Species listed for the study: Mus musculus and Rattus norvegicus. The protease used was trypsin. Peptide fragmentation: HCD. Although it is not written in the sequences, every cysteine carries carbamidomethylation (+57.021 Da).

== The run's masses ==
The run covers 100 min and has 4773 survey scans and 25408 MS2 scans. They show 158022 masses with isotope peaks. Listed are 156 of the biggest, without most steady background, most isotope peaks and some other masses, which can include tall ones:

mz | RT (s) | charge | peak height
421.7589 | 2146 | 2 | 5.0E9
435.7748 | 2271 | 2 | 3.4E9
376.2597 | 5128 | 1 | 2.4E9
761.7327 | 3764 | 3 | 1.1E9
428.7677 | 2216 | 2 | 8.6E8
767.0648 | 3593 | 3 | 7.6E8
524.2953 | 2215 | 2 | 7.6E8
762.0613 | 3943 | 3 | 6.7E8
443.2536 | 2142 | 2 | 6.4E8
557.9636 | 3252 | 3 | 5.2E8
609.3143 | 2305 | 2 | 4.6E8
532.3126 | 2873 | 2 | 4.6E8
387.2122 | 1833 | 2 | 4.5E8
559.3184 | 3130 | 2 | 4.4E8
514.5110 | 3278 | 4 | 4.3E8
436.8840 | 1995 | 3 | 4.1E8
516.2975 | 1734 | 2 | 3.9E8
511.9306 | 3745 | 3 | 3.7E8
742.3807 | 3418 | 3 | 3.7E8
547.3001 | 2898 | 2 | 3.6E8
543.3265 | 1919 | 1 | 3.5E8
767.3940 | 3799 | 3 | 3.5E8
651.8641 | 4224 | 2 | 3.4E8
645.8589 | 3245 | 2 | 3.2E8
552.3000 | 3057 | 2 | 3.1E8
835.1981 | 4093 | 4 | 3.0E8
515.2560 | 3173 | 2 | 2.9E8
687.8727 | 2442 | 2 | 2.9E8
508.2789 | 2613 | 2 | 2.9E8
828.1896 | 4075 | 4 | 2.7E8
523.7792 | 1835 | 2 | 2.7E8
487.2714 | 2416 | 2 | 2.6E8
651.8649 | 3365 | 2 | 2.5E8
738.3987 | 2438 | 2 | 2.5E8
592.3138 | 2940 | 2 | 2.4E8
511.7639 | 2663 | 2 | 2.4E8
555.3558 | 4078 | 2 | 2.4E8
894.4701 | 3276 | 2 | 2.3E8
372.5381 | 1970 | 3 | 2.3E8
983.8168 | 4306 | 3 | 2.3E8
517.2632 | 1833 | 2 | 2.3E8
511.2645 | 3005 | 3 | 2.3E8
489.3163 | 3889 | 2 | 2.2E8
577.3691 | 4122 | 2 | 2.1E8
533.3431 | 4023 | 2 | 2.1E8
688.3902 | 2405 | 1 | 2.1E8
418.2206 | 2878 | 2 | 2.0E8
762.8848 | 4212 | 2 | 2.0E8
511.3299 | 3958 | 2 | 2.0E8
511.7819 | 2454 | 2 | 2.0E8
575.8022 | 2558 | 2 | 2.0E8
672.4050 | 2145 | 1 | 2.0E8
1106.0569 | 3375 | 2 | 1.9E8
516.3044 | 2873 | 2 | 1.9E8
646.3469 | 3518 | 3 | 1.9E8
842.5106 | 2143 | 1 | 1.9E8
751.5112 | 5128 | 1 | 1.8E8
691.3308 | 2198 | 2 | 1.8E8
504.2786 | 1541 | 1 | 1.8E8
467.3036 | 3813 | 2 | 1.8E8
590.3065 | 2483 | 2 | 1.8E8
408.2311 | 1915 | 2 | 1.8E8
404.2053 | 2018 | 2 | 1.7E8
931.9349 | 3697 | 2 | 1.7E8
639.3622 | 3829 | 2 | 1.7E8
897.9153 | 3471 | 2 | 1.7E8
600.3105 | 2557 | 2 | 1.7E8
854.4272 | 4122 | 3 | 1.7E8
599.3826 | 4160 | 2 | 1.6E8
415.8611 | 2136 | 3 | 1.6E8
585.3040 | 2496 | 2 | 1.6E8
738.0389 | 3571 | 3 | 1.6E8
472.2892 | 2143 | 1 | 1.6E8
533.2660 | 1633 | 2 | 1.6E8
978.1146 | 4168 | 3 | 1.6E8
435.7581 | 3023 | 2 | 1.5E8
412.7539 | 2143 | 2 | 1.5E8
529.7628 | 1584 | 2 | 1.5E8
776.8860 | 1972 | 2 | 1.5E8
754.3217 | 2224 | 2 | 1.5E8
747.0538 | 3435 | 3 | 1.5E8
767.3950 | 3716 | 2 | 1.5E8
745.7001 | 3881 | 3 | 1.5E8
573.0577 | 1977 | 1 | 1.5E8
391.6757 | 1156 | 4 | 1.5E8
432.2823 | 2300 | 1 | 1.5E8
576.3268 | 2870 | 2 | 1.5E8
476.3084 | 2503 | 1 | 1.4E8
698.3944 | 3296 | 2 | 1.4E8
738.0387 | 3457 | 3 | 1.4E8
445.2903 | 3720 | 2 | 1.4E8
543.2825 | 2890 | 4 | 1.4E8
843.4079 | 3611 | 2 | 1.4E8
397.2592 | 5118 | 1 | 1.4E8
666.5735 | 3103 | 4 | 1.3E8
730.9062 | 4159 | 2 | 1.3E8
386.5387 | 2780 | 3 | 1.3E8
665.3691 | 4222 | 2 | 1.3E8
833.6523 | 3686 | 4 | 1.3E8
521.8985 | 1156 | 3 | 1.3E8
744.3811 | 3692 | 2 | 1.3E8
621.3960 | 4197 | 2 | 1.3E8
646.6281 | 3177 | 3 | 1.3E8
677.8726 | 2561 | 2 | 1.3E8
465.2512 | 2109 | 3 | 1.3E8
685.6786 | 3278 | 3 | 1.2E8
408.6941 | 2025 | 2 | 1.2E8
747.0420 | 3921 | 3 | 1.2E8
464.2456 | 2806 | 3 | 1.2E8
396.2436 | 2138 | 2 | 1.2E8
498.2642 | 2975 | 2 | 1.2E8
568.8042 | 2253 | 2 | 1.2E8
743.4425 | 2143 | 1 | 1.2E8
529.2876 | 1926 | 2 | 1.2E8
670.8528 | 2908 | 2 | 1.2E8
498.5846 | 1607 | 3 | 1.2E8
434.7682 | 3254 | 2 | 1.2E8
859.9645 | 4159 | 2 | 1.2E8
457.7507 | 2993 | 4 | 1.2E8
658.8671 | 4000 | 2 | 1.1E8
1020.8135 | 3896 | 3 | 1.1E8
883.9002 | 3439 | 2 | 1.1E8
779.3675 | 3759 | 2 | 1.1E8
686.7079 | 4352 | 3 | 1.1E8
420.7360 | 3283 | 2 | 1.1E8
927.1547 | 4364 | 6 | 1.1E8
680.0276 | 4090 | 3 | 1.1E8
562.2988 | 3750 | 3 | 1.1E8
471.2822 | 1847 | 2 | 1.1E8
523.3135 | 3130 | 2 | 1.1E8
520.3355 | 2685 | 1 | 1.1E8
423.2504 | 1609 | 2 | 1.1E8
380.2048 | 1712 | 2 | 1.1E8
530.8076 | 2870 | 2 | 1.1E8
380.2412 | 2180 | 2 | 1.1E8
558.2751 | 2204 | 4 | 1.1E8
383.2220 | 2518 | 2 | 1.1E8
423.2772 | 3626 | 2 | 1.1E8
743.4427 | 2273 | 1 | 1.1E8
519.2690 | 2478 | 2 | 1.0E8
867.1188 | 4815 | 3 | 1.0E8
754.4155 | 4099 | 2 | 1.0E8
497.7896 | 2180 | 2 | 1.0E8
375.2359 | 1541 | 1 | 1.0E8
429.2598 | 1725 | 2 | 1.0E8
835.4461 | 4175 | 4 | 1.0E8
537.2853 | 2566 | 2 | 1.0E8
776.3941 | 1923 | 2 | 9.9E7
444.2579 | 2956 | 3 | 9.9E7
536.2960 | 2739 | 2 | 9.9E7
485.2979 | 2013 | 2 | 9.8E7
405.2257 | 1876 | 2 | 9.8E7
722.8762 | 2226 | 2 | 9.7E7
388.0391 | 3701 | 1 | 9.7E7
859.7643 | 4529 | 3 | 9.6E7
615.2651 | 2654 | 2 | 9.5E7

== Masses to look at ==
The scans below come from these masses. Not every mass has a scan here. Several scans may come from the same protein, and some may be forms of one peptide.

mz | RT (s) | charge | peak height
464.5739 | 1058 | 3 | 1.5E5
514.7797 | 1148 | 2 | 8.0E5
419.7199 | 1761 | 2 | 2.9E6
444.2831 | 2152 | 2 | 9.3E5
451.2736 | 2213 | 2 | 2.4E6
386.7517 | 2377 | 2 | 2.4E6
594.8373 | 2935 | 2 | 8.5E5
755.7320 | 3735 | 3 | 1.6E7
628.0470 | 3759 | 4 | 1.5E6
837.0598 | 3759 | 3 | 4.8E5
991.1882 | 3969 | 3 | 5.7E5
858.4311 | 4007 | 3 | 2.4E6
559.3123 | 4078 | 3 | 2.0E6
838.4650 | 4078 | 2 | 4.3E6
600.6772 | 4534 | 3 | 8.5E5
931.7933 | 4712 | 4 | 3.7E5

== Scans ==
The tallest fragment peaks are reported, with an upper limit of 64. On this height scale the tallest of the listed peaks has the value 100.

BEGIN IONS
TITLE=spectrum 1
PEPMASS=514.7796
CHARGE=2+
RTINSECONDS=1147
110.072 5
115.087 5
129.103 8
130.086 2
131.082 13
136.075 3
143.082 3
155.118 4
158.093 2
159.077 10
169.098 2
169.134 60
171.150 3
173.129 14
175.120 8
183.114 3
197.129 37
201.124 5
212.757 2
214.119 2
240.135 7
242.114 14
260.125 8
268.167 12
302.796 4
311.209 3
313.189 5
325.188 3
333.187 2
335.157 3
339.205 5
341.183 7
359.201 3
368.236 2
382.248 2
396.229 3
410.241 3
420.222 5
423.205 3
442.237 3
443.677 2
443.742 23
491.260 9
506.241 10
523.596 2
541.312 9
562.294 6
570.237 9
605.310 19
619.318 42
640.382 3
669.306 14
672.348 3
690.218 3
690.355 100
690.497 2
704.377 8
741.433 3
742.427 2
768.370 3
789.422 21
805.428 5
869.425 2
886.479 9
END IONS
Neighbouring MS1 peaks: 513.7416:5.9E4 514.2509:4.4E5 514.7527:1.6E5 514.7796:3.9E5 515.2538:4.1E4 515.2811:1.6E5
Rank 1: AAPVAGAASASR (firm, 99%)
Source protein: Sortilin-related VPS10 domain containing receptor 2 (Sorcs2, D3ZW09, Rattus norvegicus)
Matched peaks:
175.120	y_1
333.187	y_3
420.222	y_4
491.260	y_5
562.294	y_6
619.318	y_7
690.355	y_8
789.422	y_9
886.479	y_10
443.742	y_10^2
143.082	b_2
240.135	b_3
339.205	b_4
410.241	b_5
158.093	y_1-NH3
672.348	y_8-H2O
115.087	a_2
311.209	a_4
382.248	a_5
169.098	internal AP
169.134	internal PV-CO
197.129	internal PV
268.167	internal APV
325.188	internal PVAG
Likely interfering peptide: SATVVM(ox)M(ox)TR/2 at m/z 514.25, with b_2 159.077, b_3 260.125, y_3 423.205, y_4 570.237, y_5 669.306, y_7 869.425

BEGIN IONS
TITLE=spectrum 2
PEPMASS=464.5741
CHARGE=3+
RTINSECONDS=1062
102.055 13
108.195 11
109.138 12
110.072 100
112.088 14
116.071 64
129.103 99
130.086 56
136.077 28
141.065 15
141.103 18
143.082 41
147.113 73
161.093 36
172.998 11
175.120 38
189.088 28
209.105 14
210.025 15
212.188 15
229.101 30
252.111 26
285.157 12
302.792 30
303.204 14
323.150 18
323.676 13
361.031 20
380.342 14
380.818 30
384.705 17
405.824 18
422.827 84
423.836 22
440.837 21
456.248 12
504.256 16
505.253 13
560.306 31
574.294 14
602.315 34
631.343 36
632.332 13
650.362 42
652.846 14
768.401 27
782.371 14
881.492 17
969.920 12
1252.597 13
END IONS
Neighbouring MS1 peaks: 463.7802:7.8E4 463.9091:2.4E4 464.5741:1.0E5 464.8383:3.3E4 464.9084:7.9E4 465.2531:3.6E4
Rank 1: STGGHALHAGAEGVK (firm, 99%)
Source protein: Caskin-1 (Caskin1, Q8VHK2, Rattus norvegicus)
Matched peaks:
147.113	y_1
303.204	y_3
560.306	y_6
631.343	y_7
768.401	y_8
384.705	y_8^2
881.492	y_9
602.315	y_13^2
652.846	y_14^2
189.088	b_2
129.103	y_1-H2O
130.086	y_1-NH3
161.093	a_2
252.111	internal GGH
323.150	internal GGHA
102.055	E immonium
110.072	H immonium

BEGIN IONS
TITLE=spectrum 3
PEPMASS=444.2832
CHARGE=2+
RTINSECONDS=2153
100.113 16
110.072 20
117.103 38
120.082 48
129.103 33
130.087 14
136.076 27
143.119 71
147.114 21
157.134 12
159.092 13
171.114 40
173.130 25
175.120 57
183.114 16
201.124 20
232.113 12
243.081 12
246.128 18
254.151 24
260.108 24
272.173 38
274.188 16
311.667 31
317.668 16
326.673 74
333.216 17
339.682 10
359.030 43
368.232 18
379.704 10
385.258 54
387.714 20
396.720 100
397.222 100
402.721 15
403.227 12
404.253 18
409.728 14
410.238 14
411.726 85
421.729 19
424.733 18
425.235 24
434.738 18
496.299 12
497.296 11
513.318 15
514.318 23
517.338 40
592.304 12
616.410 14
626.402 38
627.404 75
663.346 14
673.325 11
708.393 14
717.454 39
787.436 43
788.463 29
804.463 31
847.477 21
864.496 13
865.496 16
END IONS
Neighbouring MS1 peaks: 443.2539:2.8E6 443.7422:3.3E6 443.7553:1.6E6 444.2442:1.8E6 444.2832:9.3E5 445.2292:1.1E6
Rank 1: VATVLASVK (firm, 99%)
Source protein: Caskin-1 (Caskin1, Q8VHK2, Rattus norvegicus)
Matched peaks:
147.114	y_1
333.216	y_3
404.253	y_4
517.338	y_5
616.410	y_6
717.454	y_7
171.114	b_2
129.103	y_1-H2O
130.087	y_1-NH3
254.151	b_3-H2O
143.119	a_2

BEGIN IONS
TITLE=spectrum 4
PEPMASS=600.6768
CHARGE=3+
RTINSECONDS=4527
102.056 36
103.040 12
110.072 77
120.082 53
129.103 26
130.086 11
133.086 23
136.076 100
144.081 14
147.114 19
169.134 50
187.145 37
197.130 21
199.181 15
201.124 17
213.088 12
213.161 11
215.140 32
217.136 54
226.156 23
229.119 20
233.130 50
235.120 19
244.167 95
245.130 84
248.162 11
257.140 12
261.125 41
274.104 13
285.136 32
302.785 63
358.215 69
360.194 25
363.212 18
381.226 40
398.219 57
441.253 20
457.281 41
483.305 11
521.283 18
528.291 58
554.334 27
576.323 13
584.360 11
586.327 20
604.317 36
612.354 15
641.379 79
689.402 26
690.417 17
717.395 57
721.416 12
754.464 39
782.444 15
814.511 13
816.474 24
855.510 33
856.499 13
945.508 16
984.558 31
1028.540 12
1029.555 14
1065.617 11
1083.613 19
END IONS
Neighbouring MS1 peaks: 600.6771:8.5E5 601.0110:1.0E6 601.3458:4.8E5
Rank 1: YPVPFLVETLLFHPK (good, 95%)
Source protein: Sortilin-related VPS10 domain containing receptor 2 (Sorcs2, D3ZW09, Rattus norvegicus)
Matched peaks:
147.114	y_1
244.167	y_2
381.226	y_3
528.291	y_4
641.379	y_5
754.464	y_6
855.510	y_7
984.558	y_8
1083.613	y_9
261.125	b_2
360.194	b_3
604.317	b_5
717.395	b_6
816.474	b_7
945.508	b_8
129.103	y_1-H2O
130.086	y_1-NH3
226.156	y_2-H2O
1065.617	y_9-H2O
1028.540	b_9-H2O
233.130	a_2
576.323	a_5
689.402	a_6
169.134	internal PV-CO
187.145	internal TL-CO
197.130	internal PV
201.124	internal VE-CO
213.161	internal LV
215.140	internal TL
217.136	internal PF-CO
229.119	internal VE
235.120	internal HP
245.130	internal PF
257.140	internal FH-CO
285.136	internal FH
358.215	internal PFL
398.219	internal LFH
441.253	internal PVPF
457.281	internal VPFL
554.334	internal PVPFL
586.327	internal PFLVE
102.056	E immonium
110.072	H immonium
120.082	F immonium
136.076	Y immonium

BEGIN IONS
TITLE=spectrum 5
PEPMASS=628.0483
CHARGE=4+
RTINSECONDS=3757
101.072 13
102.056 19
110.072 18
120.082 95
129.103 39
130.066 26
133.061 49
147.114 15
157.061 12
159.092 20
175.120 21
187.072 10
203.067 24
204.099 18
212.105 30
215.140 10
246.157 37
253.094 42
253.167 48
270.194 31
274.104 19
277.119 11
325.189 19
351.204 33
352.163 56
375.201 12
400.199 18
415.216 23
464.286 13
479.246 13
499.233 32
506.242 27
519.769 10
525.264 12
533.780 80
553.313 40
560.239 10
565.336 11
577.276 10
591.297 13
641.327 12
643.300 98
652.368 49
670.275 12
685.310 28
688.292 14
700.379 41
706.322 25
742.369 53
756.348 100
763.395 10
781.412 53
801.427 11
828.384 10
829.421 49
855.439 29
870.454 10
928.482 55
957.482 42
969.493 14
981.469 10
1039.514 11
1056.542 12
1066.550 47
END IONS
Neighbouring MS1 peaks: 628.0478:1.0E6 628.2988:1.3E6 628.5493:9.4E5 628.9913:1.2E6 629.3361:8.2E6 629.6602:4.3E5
Rank 1: DHVFWAVSGVDDDPNLVHMEAR (firm, 99%)
Source protein: Sortilin-related VPS10 domain containing receptor 2 (Sorcs2, D3ZW09, Rattus norvegicus)
Matched peaks:
175.120	y_1
246.157	y_2
375.201	y_3
506.242	y_4
643.300	y_5
742.369	y_6
969.493	y_8
1066.550	y_9
533.780	y_9^2
591.297	y_10^2
706.322	y_12^2
253.094	b_2
352.163	b_3
499.233	b_4
685.310	b_5
756.348	b_6
525.264	y_9-NH3^2
981.469	b_9-H2O
212.105	internal PN
325.189	internal PNL
102.056	E immonium
110.072	H immonium
120.082	F immonium
159.092	W immonium
Likely interfering peptide: IRPGEFEQFESTIGFK/3 at m/z 628.99, with y_1 147.114, b_2 270.194, y_3 351.204, y_4 464.286, b_5 553.313, y_5 565.336, y_6 652.368, b_6 700.379, y_7 781.412, b_7 829.421, y_8 928.482, b_8 957.482, y_9 1056.542

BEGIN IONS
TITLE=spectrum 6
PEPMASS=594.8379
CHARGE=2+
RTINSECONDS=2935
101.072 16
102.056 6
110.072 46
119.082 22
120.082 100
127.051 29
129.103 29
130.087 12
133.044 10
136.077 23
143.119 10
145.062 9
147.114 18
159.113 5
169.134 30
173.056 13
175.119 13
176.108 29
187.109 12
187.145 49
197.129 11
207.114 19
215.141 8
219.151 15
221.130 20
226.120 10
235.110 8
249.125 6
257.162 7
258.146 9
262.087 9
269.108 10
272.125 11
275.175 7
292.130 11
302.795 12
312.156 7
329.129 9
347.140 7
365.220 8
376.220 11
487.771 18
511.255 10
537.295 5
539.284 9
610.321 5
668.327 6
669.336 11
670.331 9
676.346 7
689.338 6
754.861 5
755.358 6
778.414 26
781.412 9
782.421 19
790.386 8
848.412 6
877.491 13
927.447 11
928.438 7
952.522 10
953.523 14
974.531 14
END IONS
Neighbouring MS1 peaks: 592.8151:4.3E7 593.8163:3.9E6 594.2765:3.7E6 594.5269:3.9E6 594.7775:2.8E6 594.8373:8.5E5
Rank 1: TLPVDQAVFAK (firm, 99%)
Source protein: protein-tyrosine-phosphatase (Ptprd, A0ABK0KWI0, Rattus norvegicus)
Matched peaks:
147.114	y_1
365.220	y_3
778.414	y_7
974.531	y_9
487.771	y_9^2
215.141	b_2
129.103	y_1-H2O
130.087	y_1-NH3
197.129	b_2-H2O
187.145	a_2
312.156	internal PVD
511.255	internal PVDQA
610.321	internal PVDQAV
101.072	Q immonium
120.082	F immonium
Likely interfering peptide: GDVFTCSVMHEALHNHYTQK/4 at m/z 594.28, with b_2 173.056, b_3 272.125, y_2 275.175, y_3 376.220, y_4 539.284, y_5 676.346, y_6 790.386, y_7 927.447

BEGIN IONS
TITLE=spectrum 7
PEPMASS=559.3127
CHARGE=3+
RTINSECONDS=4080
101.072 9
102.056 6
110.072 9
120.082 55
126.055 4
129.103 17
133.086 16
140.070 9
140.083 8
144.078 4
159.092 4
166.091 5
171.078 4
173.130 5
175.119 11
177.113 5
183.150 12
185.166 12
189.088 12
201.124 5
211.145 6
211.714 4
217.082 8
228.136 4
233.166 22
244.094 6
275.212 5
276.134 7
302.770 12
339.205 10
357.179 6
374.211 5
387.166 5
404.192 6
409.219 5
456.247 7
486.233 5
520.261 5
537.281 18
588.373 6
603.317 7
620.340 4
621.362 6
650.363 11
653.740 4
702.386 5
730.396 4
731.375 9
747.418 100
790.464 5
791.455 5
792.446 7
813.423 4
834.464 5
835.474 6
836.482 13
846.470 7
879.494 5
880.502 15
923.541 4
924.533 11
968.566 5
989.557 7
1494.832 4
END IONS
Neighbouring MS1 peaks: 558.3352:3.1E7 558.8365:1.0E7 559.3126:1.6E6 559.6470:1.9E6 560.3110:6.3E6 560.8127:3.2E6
Rank 1: VLDQFQVVPLQFSR (firm, 99%)
Source protein: Sortilin-related VPS10 domain containing receptor 2 (Sorcs2, D3ZW09, Rattus norvegicus)
Matched peaks:
175.119	y_1
409.219	y_3
537.281	y_4
650.363	y_5
747.418	y_6
374.211	y_6^2
456.247	b_4
603.317	b_5
731.375	b_6
730.396	y_6-NH3
813.423	b_7-NH3
185.166	a_2
183.150	internal PL-CO
211.145	internal PL
228.136	internal QV
244.094	internal DQ
276.134	internal QF
339.205	internal PLQ
357.179	internal LDQ
404.192	internal QFQ
101.072	Q immonium
120.082	F immonium

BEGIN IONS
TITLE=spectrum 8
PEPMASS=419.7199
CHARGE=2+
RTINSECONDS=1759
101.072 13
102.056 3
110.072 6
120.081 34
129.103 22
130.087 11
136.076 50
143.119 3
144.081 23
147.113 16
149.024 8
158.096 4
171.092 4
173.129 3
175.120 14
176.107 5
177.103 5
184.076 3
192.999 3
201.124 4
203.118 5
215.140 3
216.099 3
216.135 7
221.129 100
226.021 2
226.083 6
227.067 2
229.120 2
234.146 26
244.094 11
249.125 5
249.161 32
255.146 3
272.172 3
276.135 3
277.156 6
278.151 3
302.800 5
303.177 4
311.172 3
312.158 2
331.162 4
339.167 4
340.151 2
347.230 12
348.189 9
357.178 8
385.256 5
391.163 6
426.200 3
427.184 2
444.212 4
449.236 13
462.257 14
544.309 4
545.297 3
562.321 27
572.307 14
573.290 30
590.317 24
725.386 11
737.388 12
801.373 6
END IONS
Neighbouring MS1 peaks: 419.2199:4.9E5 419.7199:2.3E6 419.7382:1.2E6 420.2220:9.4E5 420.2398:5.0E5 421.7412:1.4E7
Rank 1: TFQDLSK (firm, 99%)
Source protein: Glutamate receptor ionotropic, delta-1 (Grid1, Q61627, Mus musculus)
Matched peaks:
147.113	y_1
234.146	y_2
347.230	y_3
462.257	y_4
590.317	y_5
737.388	y_6
249.125	b_2
129.103	y_1-H2O
130.087	y_1-NH3
216.135	y_2-H2O
572.307	y_5-H2O
573.290	y_5-NH3
221.129	a_2
173.129	internal LS-CO
201.124	internal LS
216.099	internal QD-CO
229.120	internal DL
244.094	internal QD
276.135	internal FQ
357.178	internal QDL
391.163	internal FQD
444.212	internal QDLS
101.072	Q immonium
120.081	F immonium

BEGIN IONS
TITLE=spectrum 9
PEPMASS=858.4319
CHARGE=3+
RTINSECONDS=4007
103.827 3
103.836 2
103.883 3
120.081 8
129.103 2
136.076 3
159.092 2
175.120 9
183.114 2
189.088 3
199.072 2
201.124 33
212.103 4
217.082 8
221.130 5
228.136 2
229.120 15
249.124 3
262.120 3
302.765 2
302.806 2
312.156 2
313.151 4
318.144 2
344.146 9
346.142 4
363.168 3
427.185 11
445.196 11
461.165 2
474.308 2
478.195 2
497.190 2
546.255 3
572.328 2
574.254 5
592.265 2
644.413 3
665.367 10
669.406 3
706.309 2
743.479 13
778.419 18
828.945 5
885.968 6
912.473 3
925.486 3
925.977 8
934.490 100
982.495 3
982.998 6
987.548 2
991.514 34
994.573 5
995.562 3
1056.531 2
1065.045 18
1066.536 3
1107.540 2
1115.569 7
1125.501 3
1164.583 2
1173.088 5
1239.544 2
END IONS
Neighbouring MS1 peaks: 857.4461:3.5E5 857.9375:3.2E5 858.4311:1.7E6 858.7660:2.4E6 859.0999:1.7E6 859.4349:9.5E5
Rank 1: DLDTFNPNTPEWREDVGLVVTR (firm, 99%)
Source protein: Sortilin-related VPS10 domain containing receptor 2 (Sorcs2, D3ZW09, Rattus norvegicus)
Matched peaks:
175.120	y_1
474.308	y_4
644.413	y_6
743.479	y_7
987.548	y_9
572.328	y_10^2
665.367	y_11^2
778.419	y_13^2
828.945	y_14^2
885.968	y_15^2
934.490	y_16^2
991.514	y_17^2
1065.045	y_18^2
1115.569	y_19^2
1173.088	y_20^2
229.120	b_2
344.146	b_3
445.196	b_4
592.265	b_5
706.309	b_6
925.486	y_16-H2O^2
925.977	y_16-NH3^2
982.998	y_17-NH3^2
1056.531	y_18-NH3^2
1164.583	y_20-NH3^2
427.185	b_4-H2O
574.254	b_5-H2O
201.124	a_2
189.088	internal DT-CO
199.072	internal DT-H2O
212.103	internal NP
217.082	internal DT
221.130	internal TF-CO
249.124	internal TF
262.120	internal FN
313.151	internal PNT
363.168	internal TFN
478.195	internal DTFN
120.081	F immonium
159.092	W immonium

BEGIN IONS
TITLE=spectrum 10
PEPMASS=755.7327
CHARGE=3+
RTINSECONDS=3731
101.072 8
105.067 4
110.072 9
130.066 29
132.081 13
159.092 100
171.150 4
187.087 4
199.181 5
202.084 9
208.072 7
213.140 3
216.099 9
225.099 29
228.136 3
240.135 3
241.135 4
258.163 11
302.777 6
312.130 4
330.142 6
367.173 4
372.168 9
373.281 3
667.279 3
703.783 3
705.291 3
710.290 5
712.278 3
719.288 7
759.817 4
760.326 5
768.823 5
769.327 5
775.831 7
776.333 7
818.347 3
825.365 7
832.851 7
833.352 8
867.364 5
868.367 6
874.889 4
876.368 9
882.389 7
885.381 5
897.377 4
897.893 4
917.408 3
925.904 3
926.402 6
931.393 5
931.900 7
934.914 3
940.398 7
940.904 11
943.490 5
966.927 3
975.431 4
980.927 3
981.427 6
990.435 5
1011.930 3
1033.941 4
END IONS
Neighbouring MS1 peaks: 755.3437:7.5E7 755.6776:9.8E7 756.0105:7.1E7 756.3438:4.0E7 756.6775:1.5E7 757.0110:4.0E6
Rank 1: no reliable match

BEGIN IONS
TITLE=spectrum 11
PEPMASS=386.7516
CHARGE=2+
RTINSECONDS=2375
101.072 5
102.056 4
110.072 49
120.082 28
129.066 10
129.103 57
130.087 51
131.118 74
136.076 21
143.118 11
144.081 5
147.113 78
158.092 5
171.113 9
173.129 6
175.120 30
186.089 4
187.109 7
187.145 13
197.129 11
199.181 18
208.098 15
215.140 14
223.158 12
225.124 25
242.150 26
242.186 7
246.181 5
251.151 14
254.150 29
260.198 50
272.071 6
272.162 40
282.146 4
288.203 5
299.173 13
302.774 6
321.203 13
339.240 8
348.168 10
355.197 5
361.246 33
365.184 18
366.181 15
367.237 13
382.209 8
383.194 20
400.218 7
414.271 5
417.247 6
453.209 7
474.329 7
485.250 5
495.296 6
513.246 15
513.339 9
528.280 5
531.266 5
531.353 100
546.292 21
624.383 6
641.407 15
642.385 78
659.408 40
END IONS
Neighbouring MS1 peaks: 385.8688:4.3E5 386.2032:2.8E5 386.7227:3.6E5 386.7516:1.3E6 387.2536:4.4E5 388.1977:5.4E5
Rank 1: LQGLTLK (firm, 99%)
Source protein: Glutamate receptor ionotropic, delta-1 (Grid1, Q61627, Mus musculus)
Matched peaks:
147.113	y_1
260.198	y_2
361.246	y_3
474.329	y_4
531.353	y_5
659.408	y_6
242.150	b_2
299.173	b_3
129.103	y_1-H2O
130.087	y_1-NH3
242.186	y_2-H2O
513.339	y_5-H2O
641.407	y_6-H2O
642.385	y_6-NH3
321.203	y_6-H2O^2
225.124	b_2-NH3
282.146	b_3-NH3
495.296	b_5-H2O
143.118	internal GL-CO
158.092	internal QG-CO
171.113	internal GL
186.089	internal QG
187.145	internal LT-CO
197.129	internal LT-H2O
215.140	internal LT
254.150	internal GLT-H2O
272.162	internal GLT
400.218	internal QGLT
101.072	Q immonium

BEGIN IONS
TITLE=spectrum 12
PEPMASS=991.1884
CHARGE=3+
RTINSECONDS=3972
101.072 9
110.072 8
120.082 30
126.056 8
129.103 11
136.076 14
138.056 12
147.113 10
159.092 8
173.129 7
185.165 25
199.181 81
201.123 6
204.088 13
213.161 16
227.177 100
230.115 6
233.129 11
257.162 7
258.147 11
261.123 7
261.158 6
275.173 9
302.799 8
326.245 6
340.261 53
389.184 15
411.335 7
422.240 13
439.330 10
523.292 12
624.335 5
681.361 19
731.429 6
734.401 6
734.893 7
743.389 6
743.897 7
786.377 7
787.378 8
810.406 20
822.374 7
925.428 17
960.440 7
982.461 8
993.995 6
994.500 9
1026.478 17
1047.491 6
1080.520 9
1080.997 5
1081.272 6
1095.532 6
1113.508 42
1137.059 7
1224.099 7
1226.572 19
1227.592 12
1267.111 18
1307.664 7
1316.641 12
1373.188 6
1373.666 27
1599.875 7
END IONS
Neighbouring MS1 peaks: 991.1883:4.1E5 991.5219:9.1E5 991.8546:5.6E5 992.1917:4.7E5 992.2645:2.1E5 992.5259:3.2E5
Rank 1: IILVSSSLGDREQSLFLSTDEGTTFQK (firm, 99%)
Source protein: Sortilin-related VPS10 domain containing receptor 2 (Sorcs2, D3ZW09, Rattus norvegicus)
Matched peaks:
147.113	y_1
275.173	y_2
422.240	y_3
523.292	y_4
624.335	y_5
681.361	y_6
810.406	y_7
925.428	y_8
1026.478	y_9
1113.508	y_10
1373.666	y_12
993.995	y_17^2
1267.111	y_23^2
1316.641	y_24^2
1373.188	y_25^2
227.177	b_2
340.261	b_3
439.330	b_4
129.103	y_1-H2O
257.162	y_2-H2O
258.147	y_2-NH3
734.401	b_14-H2O^2
734.893	b_14-NH3^2
199.181	a_2
411.335	a_4
173.129	internal SL-CO
185.165	internal LV-CO
201.123	internal SL
213.161	internal LV
326.245	internal ILV
101.072	Q immonium
120.082	F immonium
994.500	y_17^2+i

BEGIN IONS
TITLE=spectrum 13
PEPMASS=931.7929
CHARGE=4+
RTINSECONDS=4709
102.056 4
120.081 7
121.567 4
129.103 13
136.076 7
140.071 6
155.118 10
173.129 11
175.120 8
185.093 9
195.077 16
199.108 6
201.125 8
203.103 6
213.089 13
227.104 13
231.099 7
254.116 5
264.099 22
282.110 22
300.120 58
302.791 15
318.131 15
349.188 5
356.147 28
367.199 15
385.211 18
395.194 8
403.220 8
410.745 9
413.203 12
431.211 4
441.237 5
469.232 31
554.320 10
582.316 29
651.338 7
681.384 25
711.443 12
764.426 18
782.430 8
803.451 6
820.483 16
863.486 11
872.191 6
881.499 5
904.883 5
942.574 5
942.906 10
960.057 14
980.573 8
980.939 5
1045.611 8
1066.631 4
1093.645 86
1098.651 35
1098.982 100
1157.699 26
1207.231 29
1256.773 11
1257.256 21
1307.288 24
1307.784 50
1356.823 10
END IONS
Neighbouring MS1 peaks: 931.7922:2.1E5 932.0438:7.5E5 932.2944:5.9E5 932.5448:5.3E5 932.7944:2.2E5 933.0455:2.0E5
Rank 1: ETSIPEELLVTVVKPGLPTIADLYVLLPPPRPTR (good, 90%)
Source protein: Sortilin-related VPS10 domain containing receptor 2 (Sorcs2, D3ZW09, Rattus norvegicus)
Matched peaks:
175.120	y_1
820.483	y_7
410.745	y_7^2
711.443	y_12^2
960.057	y_17^2
1093.645	y_20^2
1157.699	y_21^2
1207.231	y_22^2
1256.773	y_23^2
1307.288	y_24^2
1356.823	y_25^2
904.883	y_25^3
942.574	y_26^3
1098.651	y_30^3
231.099	b_2
318.131	b_3
431.211	b_4
803.451	y_7-NH3
213.089	b_2-H2O
300.120	b_3-H2O
413.203	b_4-H2O
102.056	a_1
203.103	a_2
403.220	a_4
173.129	internal SI-CO
199.108	internal PT
201.125	internal SI
227.104	internal PE
356.147	internal PEE
469.232	internal IPEE
582.316	internal PEELL
681.384	internal PEELLV
136.076	Y immonium
942.906	y_26^3+i
1098.982	y_30^3+i
1307.784	y_24^2+i

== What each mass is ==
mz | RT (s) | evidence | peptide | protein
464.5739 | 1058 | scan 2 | STGGHALHAGAEGVK | Caskin1
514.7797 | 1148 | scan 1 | AAPVAGAASASR | Sorcs2
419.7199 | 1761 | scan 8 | TFQDLSK | Grid1
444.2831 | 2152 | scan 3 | VATVLASVK | Caskin1
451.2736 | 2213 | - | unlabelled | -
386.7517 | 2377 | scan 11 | LQGLTLK | Grid1
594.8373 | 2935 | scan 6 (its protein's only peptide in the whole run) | TLPVDQAVFAK | Ptprd (rests on one peptide)
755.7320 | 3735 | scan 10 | unlabelled | -
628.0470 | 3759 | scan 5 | DHVFWAVSGVDDDPNLVHMEAR | Sorcs2
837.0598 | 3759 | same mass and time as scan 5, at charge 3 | DHVFWAVSGVDDDPNLVHMEAR | Sorcs2
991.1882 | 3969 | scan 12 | IILVSSSLGDREQSLFLSTDEGTTFQK | Sorcs2
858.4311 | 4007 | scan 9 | DLDTFNPNTPEWREDVGLVVTR | Sorcs2
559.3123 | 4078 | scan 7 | VLDQFQVVPLQFSR | Sorcs2
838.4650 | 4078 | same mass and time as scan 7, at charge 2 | VLDQFQVVPLQFSR | Sorcs2
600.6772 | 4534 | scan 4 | YPVPFLVETLLFHPK | Sorcs2
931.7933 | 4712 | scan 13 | ETSIPEELLVTVVKPGLPTIADLYVLLPPPRPTR | Sorcs2

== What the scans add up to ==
- Scans 1, 4, 5, 7, 9, 12 and 13: 7 peptides of Sortilin-related VPS10 domain containing receptor 2 (Sorcs2, D3ZW09, Rattus norvegicus). These scans cover residues 118-129, 217-258, 292-313, 960-995 and 1000-1033 of its 1164 residues.
- Scans 2 and 3: 2 peptides of Caskin-1 (Caskin1, Q8VHK2, Rattus norvegicus). These scans cover residues 399-413 and 1041-1049 of its 1430 residues.
- Scans 8 and 11: 2 peptides of Glutamate receptor ionotropic, delta-1 (Grid1, Q61627, Mus musculus). These scans cover residues 434-440 and 667-673 of its 1009 residues.